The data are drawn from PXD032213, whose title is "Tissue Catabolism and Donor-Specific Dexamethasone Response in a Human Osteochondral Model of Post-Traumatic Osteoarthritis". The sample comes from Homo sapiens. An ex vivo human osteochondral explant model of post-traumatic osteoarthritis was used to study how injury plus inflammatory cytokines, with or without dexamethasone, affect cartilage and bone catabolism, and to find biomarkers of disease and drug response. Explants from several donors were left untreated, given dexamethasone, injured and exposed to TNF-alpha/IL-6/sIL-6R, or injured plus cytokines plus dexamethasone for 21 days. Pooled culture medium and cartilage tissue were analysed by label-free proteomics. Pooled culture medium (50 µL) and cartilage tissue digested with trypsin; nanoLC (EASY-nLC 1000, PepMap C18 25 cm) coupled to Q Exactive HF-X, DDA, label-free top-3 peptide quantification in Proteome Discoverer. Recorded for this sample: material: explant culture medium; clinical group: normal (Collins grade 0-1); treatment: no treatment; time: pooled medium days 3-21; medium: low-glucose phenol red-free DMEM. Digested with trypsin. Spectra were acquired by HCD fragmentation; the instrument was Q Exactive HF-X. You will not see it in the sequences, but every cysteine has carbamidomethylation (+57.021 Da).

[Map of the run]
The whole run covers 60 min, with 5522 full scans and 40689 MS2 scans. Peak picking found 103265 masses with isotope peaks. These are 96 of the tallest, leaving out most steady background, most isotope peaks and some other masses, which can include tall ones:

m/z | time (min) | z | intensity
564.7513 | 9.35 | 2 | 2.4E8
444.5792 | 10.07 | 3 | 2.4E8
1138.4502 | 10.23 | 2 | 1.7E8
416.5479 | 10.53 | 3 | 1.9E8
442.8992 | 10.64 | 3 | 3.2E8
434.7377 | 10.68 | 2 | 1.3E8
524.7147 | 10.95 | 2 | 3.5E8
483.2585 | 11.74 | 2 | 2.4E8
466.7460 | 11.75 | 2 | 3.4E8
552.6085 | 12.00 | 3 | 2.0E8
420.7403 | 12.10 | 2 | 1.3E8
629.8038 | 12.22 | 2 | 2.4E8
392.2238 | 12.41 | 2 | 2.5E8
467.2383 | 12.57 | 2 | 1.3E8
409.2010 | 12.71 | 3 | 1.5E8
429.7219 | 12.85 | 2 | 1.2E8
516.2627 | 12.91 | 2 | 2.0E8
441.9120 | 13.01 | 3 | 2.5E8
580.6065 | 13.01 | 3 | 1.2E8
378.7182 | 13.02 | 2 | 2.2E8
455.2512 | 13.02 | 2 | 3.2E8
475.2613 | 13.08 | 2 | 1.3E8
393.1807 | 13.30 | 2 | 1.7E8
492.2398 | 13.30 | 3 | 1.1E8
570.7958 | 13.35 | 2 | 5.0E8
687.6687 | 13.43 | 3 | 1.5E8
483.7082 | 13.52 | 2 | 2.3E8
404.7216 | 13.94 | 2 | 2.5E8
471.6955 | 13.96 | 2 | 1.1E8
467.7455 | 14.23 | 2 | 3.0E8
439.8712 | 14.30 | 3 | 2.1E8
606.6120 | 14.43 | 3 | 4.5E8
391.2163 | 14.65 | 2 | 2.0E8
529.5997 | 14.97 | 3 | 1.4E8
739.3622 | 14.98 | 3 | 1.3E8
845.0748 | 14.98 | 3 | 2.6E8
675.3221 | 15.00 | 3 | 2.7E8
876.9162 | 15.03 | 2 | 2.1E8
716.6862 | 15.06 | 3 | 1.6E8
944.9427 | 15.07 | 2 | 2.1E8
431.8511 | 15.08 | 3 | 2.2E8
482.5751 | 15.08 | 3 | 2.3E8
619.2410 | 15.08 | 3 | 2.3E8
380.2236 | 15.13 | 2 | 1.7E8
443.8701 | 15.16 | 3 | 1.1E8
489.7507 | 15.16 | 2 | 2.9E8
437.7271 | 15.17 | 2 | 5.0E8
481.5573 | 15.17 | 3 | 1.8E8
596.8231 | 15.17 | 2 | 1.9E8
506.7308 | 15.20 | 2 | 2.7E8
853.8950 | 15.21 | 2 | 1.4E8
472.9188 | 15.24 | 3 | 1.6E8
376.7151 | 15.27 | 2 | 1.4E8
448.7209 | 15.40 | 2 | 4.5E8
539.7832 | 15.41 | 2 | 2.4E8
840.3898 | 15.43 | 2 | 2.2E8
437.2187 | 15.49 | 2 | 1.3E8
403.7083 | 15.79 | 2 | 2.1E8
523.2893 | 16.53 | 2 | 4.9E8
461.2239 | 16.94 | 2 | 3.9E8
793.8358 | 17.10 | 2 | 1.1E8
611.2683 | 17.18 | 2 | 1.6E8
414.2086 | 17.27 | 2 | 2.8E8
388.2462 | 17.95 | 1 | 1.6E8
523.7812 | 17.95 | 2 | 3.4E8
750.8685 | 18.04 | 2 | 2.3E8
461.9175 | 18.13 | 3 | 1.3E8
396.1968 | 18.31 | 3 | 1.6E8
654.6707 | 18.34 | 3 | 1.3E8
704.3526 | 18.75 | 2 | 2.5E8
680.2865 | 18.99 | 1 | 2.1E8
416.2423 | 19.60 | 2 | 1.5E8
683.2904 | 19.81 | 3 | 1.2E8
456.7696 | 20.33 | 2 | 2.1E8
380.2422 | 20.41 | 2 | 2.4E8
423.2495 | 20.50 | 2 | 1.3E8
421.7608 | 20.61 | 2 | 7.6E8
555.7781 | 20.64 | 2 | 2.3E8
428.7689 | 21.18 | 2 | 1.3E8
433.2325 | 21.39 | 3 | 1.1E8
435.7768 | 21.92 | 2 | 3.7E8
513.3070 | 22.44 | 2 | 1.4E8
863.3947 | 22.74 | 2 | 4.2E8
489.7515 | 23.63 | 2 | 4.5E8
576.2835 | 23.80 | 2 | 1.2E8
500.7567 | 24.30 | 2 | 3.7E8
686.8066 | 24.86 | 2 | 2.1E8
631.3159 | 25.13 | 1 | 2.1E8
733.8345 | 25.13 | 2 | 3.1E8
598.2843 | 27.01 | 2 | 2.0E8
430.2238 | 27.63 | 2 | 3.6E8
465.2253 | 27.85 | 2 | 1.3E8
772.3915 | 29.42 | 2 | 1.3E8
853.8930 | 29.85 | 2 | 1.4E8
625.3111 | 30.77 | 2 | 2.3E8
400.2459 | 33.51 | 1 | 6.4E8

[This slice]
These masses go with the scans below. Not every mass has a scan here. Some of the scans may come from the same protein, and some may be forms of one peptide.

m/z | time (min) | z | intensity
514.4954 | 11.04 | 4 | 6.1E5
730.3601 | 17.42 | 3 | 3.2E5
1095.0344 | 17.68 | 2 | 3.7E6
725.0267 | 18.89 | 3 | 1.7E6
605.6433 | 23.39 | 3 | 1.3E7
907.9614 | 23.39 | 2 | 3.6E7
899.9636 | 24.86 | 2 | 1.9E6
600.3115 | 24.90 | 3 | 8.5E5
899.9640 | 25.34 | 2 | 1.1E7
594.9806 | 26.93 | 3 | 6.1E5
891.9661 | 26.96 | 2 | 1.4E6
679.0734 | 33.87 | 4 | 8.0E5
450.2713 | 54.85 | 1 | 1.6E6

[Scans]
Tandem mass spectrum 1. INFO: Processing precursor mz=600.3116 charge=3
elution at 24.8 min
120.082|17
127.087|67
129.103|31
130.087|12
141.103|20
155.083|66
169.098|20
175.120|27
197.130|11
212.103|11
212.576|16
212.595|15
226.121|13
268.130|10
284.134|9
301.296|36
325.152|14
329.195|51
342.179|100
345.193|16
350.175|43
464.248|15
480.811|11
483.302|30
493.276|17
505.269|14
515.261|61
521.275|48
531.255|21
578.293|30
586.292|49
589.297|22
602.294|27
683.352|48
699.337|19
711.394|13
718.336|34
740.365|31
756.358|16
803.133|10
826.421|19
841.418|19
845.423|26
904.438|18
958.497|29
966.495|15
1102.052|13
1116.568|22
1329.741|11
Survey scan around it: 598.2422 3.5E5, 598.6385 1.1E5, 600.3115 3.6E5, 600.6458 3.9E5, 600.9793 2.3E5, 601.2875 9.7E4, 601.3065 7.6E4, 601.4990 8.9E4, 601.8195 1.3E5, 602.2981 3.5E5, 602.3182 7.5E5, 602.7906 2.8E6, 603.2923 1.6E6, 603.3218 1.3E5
Proposed peptides:
1. GPP[+15.9949]GPVGPP[+15.9949]GLTGPAGEPGR	0.70
Assignments: 127.087 [a2]; 141.103 [internal-PA-CO]; 155.083 [b2]; 169.098 [internal-PA]; 175.120 [y1]; 197.130 [internal-PV]; 226.121 [internal-GPA]; 268.130 [b3]; 325.152 [b4]; 329.195 [y3]; 342.179 [y7 2+]; 493.276 [a6]; 515.261 [y5]; 521.275 [b6]; 578.293 [b7]; 586.292 [y6]; 683.352 [y7]; 740.365 [y8]; 841.418 [y9]; 845.423 [b10]; 958.497 [b11]; 1116.568 [b13]

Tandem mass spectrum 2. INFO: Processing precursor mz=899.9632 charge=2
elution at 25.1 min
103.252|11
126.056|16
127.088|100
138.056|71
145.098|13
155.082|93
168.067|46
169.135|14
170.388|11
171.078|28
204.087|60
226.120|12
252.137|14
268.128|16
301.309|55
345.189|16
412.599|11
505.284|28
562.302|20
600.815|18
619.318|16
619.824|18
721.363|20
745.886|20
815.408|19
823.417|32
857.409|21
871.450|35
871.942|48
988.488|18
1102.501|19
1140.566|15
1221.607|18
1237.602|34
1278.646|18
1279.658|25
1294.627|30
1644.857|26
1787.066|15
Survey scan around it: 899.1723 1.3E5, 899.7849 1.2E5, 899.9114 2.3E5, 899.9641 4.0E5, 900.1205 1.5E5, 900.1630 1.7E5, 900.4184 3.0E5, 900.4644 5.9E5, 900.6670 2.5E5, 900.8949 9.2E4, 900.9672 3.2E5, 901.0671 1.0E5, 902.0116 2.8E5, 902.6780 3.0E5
Proposed peptides:
1. GPPGPVGPP[+15.9949]GLTGPAGEP[+15.9949]GR	0.40
Assignments: 127.088 [a2]; 155.082 [b2]; 171.078 [internal-P[+15.9949]G]; 226.120 [internal-GPA]; 252.137 [b3]; 268.128 [internal-GPP[+15.9949]]; 345.189 [y3]; 505.284 [b6]; 562.302 [b7]; 619.318 [y13 2+]; 619.824 [y13 2+ 13C]; 745.886 [y16 2+]; 857.409 [y9]; 871.450 [y19 2+]; 1140.566 [y12]; 1237.602 [y13]; 1294.627 [y14]; 1644.857 [y18]

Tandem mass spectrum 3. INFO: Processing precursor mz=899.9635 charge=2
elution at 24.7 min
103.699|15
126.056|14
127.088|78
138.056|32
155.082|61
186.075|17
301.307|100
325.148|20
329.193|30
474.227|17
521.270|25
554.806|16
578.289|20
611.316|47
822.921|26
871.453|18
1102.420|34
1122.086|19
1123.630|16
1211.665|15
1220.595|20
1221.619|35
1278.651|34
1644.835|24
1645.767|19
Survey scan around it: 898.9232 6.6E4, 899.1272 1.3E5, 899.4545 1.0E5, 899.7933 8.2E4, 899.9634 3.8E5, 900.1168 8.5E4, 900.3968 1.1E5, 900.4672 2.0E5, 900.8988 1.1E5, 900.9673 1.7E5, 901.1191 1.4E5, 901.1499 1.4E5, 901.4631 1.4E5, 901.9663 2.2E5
Proposed peptides:
1. GPP[+15.9949]GPVGPP[+15.9949]GLTGPAGEPGR	0.35
Assignments: 127.088 [a2]; 155.082 [b2]; 325.148 [b4]; 329.193 [y3]; 521.270 [b6]; 578.289 [b7]; 611.316 [y13 2+]; 822.921 [y18 2+]; 871.453 [y19 2+]; 1221.619 [y13]; 1278.651 [y14]; 1644.835 [y18]

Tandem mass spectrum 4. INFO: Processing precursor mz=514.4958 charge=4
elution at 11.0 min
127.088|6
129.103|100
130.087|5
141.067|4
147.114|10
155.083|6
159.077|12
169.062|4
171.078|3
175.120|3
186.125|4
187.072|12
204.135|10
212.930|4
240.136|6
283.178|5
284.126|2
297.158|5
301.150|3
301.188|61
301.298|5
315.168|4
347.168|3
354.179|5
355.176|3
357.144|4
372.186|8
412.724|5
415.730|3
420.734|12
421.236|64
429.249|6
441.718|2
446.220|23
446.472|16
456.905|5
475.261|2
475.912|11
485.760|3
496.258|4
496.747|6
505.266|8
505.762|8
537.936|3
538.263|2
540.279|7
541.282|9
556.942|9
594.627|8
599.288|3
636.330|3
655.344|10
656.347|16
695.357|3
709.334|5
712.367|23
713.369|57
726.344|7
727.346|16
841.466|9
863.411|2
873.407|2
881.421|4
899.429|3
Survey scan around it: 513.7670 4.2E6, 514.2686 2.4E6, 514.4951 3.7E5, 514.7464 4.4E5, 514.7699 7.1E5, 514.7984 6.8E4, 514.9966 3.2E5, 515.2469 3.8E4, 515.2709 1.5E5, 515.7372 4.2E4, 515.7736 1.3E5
Proposed peptides:
1. EGSP[+15.9949]GADGPP[+15.9949]GRDGAAGVKGDR	0.70
Assignments: 159.077 [a2]; 169.062 [b2-H2O]; 175.120 [y1]; 187.072 [b2]; 347.168 [y3]; 415.730 [y9 2+]; 446.220 [y19 4+]; 446.472 [y19 4+ 13C]; 456.905 [y14 3+]; 475.261 [y4]; 475.912 [y15 3+]; 537.936 [y17 3+]; 556.942 [y18 3+]; 594.627 [y19 3+]; 636.330 [y13 2+]; 713.369 [y15 2+]

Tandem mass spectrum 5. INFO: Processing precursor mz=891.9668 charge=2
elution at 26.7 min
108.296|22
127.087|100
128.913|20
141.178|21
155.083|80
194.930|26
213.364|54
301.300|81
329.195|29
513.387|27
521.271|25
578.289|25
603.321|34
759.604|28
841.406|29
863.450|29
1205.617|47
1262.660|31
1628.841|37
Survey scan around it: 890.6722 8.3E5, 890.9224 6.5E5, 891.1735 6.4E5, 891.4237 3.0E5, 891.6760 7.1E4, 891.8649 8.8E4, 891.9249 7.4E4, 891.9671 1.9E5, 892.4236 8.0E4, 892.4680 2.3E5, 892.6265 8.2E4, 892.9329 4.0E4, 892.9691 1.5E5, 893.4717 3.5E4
Proposed peptides:
1. GPP[+15.9949]GPVGPPGLTGPAGEPGR	0.35
Assignments: 127.087 [a2]; 155.083 [b2]; 329.195 [y3]; 521.271 [b6]; 578.289 [b7]; 603.321 [y13 2+]; 841.406 [y9]; 863.450 [y19 2+]; 1205.617 [y13]; 1262.660 [y14]; 1628.841 [y18]

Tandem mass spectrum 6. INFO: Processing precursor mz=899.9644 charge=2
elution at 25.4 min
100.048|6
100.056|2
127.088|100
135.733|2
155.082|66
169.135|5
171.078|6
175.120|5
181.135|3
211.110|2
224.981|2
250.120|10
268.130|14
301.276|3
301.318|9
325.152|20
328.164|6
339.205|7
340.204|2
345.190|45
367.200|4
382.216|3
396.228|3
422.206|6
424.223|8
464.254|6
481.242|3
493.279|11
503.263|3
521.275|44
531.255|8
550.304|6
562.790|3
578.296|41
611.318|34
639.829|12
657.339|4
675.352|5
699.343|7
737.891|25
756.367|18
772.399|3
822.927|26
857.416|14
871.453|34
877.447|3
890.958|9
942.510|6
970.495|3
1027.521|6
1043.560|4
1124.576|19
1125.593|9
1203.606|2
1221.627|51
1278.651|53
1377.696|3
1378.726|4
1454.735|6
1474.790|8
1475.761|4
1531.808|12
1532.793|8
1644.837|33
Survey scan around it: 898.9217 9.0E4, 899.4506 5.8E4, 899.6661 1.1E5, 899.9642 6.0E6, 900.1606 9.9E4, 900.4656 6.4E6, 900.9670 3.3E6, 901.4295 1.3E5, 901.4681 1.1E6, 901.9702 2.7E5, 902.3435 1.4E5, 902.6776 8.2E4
Proposed peptides:
1. GPP[+15.9949]GPVGPPGLTGPAGEP[+15.9949]GR	0.75
Assignments: 127.088 [a2]; 155.082 [b2]; 171.078 [internal-P[+15.9949]G]; 175.120 [y1]; 211.110 [internal-PP[+15.9949]]; 250.120 [b3-H2O]; 268.130 [b3]; 325.152 [b4]; 328.164 [y3-NH3]; 345.190 [y3]; 367.200 [internal-P[+15.9949]GPV]; 422.206 [b5]; 424.223 [internal-P[+15.9949]GPVG]; 464.254 [internal-PP[+15.9949]GPV]; 493.279 [a6]; 503.263 [b6-H2O]; 521.275 [b6]; 531.255 [y5]; 550.304 [a7]; 562.790 [y12 2+]; 578.296 [b7]; 611.318 [y13 2+]; 639.829 [y14 2+]; 657.339 [b8-H2O]; 675.352 [b8]; 699.343 [y7]; 737.891 [y16 2+]; 756.367 [y8]; 772.399 [b9]; 822.927 [y18 2+]; 857.416 [y9]; 871.453 [y19 2+]; 890.958 [precursor-H2O 2+]; 942.510 [b11]; 970.495 [y10]; 1027.521 [y11]; 1043.560 [b12]; 1124.576 [y12]; 1221.627 [y13]; 1278.651 [y14]; 1454.735 [b17]; 1531.808 [y17]; 1644.837 [y18]

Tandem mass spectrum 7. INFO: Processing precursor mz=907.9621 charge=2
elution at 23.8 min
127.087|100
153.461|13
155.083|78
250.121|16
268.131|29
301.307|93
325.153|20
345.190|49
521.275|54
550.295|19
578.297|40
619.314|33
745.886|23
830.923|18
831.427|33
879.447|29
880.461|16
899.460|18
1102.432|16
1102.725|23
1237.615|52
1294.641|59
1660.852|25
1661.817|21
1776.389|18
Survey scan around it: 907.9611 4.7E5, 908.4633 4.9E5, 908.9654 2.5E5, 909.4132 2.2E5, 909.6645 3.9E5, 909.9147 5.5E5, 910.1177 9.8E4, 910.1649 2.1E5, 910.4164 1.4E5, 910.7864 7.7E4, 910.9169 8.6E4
Proposed peptides:
1. GPP[+15.9949]GPVGPP[+15.9949]GLTGPAGEP[+15.9949]GR	0.35
Assignments: 127.087 [a2]; 155.083 [b2]; 250.121 [b3-H2O]; 268.131 [b3]; 325.153 [b4]; 345.190 [y3]; 521.275 [b6]; 578.297 [b7]; 619.314 [y13 2+]; 745.886 [y16 2+]; 830.923 [y18 2+]; 831.427 [y18 2+ 13C]; 879.447 [y19 2+]; 899.460 [precursor-NH3 2+]; 1237.615 [y13]; 1294.641 [y14]; 1660.852 [y18]

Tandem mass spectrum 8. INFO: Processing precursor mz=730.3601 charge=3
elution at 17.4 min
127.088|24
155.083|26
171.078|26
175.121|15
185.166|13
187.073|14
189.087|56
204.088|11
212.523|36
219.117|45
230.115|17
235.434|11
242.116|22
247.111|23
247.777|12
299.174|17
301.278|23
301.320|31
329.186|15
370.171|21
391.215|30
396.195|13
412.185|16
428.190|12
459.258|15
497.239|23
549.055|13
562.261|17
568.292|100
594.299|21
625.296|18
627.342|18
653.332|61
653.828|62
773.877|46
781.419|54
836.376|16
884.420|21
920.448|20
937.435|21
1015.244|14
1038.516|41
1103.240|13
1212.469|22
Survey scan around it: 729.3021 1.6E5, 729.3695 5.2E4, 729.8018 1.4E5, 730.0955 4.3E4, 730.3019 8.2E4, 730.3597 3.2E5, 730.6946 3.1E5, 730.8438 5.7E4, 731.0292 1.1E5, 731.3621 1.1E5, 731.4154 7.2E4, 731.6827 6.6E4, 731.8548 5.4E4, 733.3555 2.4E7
Proposed peptides:
1. GETGAVGAP[+15.9949]GAP[+15.9949]GPP[+15.9949]GSPGPAGPTGK	0.40
Assignments: 187.073 [b2]; 230.115 [internal-TGA]; 242.116 [internal-GAP[+15.9949]]; 299.174 [internal-AVGA]; 329.186 [internal-TGAV]; 391.215 [y9 2+]; 412.185 [internal-P[+15.9949]GAP[+15.9949]G]; 459.258 [y5]; 497.239 [b6-H2O]; 568.292 [y13 2+]; 625.296 [b8-H2O]; 627.342 [y7]; 653.332 [y15 2+]; 653.828 [y15 2+ 13C]; 773.877 [y18 2+]; 781.419 [y9]; 884.420 [b11]; 1038.516 [y12]

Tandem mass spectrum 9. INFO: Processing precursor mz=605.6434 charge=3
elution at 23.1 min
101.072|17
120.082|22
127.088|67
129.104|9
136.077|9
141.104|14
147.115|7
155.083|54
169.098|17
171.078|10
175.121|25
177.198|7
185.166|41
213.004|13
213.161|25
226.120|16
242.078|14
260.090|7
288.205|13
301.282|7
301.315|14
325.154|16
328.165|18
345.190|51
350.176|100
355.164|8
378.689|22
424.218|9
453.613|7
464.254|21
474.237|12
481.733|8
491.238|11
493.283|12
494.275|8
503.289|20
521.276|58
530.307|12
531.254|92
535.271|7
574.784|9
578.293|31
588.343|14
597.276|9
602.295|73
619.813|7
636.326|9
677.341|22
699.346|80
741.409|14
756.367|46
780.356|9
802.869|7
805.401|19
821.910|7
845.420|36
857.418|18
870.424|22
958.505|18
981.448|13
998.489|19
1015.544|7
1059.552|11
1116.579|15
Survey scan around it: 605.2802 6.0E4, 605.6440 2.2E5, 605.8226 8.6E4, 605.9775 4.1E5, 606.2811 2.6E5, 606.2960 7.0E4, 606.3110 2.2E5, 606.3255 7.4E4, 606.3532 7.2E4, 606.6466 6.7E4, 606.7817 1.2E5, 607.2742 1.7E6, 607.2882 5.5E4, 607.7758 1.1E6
Proposed peptides:
1. GPP[+15.9949]GPVGPP[+15.9949]GLTGPAGEP[+15.9949]GR	0.65
Assignments: 127.088 [a2]; 141.104 [internal-PA-CO]; 155.083 [b2]; 169.098 [internal-PA]; 171.078 [internal-P[+15.9949]G]; 175.121 [y1]; 226.120 [internal-GPA]; 325.154 [b4]; 328.165 [y3-NH3]; 345.190 [y3]; 350.176 [y7 2+]; 355.164 [internal-PAGE]; 378.689 [y8 2+]; 464.254 [internal-PP[+15.9949]GPV]; 474.237 [y4]; 493.283 [a6]; 521.276 [b6]; 531.254 [y5]; 578.293 [b7]; 602.295 [y6]; 699.346 [y7]; 756.367 [y8]; 821.910 [y18-H2O 2+]; 845.420 [b10]; 857.418 [y9]; 958.505 [b11]; 1059.552 [b12]; 1116.579 [b13]

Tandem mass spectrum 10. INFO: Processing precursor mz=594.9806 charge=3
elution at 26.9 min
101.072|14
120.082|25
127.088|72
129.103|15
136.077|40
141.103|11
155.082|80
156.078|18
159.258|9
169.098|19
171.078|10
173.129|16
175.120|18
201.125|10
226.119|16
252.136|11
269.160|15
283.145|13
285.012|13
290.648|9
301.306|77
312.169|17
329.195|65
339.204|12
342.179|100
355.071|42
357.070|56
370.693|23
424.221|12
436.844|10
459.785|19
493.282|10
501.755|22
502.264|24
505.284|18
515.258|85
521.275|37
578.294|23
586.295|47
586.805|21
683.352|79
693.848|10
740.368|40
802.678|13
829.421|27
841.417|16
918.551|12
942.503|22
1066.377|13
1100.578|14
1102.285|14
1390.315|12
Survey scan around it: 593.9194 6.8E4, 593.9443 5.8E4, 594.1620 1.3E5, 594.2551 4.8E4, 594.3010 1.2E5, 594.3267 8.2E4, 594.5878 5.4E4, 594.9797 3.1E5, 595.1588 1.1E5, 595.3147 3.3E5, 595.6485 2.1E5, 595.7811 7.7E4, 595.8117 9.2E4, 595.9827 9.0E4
Proposed peptides:
1. GPP[+15.9949]GPVGPPGLTGPAGEPGR	0.55
2. GPPGPVGPP[+15.9949]GLTGPAGEPGR	0.10
3. GPPGP[+15.9949]VGPPGLTGPAGEPGR	0.10
Same sequence; the site is what is uncertain.
Assignments, taking the likeliest candidate: 127.088 [a2]; 141.103 [internal-PA-CO]; 155.082 [b2]; 169.098 [internal-PA]; 171.078 [internal-P[+15.9949]G]; 175.120 [y1]; 226.119 [internal-GPA]; 252.136 [internal-GPP]; 312.169 [y3-NH3]; 329.195 [y3]; 342.179 [y7 2+]; 370.693 [y8 2+]; 424.221 [internal-P[+15.9949]GPVG]; 493.282 [a6]; 515.258 [y5]; 521.275 [b6]; 578.294 [b7]; 586.295 [y6]; 683.352 [y7]; 740.368 [y8]; 829.421 [b10]; 841.417 [y9]; 942.503 [b11]; 1100.578 [b13]

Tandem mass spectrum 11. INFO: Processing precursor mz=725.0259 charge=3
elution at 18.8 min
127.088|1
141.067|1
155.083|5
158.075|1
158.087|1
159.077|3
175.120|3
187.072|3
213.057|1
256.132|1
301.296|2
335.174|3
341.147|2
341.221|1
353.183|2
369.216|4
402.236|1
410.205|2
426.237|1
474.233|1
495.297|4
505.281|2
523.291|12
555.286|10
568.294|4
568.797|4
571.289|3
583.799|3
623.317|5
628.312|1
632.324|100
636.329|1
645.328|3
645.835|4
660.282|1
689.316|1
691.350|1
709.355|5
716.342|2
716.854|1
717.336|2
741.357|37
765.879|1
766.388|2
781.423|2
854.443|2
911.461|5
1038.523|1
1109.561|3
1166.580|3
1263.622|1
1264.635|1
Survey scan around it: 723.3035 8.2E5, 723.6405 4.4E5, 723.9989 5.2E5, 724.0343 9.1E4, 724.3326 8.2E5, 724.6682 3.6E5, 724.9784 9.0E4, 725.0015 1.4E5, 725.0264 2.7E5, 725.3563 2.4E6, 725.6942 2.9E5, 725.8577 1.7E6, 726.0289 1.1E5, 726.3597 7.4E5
Proposed peptides:
1. GETGAVGAP[+15.9949]GAPGPP[+15.9949]GSPGPAGPTGK	0.35
Assignments: 159.077 [a2]; 187.072 [b2]; 402.236 [y4]; 568.294 [y13 2+]; 568.797 [y13 2+ 13C]; 636.329 [y15-H2O 2+]; 645.328 [y15 2+]; 645.835 [y15 2+ 13C]; 709.355 [y17 2+]; 765.879 [y18 2+]; 781.423 [y9]; 1038.523 [y12]

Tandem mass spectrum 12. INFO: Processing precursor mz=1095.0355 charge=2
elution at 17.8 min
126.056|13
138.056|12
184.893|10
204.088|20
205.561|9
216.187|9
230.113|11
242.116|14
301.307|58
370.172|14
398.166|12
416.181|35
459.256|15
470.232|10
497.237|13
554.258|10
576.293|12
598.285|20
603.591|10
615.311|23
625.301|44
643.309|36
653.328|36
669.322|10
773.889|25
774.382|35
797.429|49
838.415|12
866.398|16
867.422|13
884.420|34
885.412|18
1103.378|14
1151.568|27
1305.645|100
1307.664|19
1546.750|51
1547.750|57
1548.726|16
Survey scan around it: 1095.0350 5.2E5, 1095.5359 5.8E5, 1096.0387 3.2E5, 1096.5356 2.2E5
Proposed peptides:
1. GETGAVGAP[+15.9949]GAPGPP[+15.9949]GSP[+15.9949]GPAGPTGK	0.35
Assignments: 230.113 [internal-TGA]; 242.116 [internal-GAP[+15.9949]]; 398.166 [b5-H2O]; 416.181 [b5]; 459.256 [y5]; 497.237 [b6-H2O]; 554.258 [b7-H2O]; 576.293 [y13 2+]; 615.311 [a8]; 625.301 [b8-H2O]; 643.309 [b8]; 653.328 [y15 2+]; 773.889 [y18 2+]; 797.429 [y9]; 866.398 [b11-H2O]; 867.422 [y10-NH3]; 884.420 [b11]; 1151.568 [y13]; 1305.645 [y15]; 1546.750 [y18]; 1547.750 [y18 13C]

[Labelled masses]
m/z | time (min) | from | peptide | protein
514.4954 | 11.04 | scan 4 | EGSP[+15.9949]GADGPP[+15.9949]GRDGAAGVKGDR (uncertain) | COL2A1, if the peptide is right
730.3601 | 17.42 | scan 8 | GETGAVGAP[+15.9949]GAP[+15.9949]GPP[+15.9949]GSPGPAGPTGK (only a guess) | COL2A1, if the peptide is right
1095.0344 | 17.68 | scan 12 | GETGAVGAP[+15.9949]GAPGPP[+15.9949]GSP[+15.9949]GPAGPTGK (only a guess) | COL2A1, if the peptide is right
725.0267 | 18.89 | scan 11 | GETGAVGAP[+15.9949]GAPGPP[+15.9949]GSPGPAGPTGK (only a guess) | COL2A1, if the peptide is right
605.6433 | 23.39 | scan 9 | GPP[+15.9949]GPVGPP[+15.9949]GLTGPAGEP[+15.9949]GR (uncertain) | COL2A1, if the peptide is right
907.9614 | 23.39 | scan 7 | GPP[+15.9949]GPVGPP[+15.9949]GLTGPAGEP[+15.9949]GR (only a guess) | COL2A1, if the peptide is right
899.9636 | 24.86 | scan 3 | GPP[+15.9949]GPVGPP[+15.9949]GLTGPAGEPGR (only a guess) | COL2A1, if the peptide is right
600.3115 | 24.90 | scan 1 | GPP[+15.9949]GPVGPP[+15.9949]GLTGPAGEPGR (uncertain) | COL2A1, if the peptide is right
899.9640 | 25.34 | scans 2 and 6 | GPP[+15.9949]GPVGPPGLTGPAGEP[+15.9949]GR (uncertain) | COL2A1, if the peptide is right
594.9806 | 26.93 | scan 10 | GPP[+15.9949]GPVGPPGLTGPAGEPGR (uncertain) | COL2A1, if the peptide is right
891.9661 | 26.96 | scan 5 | GPP[+15.9949]GPVGPPGLTGPAGEPGR (only a guess) | COL2A1, if the peptide is right
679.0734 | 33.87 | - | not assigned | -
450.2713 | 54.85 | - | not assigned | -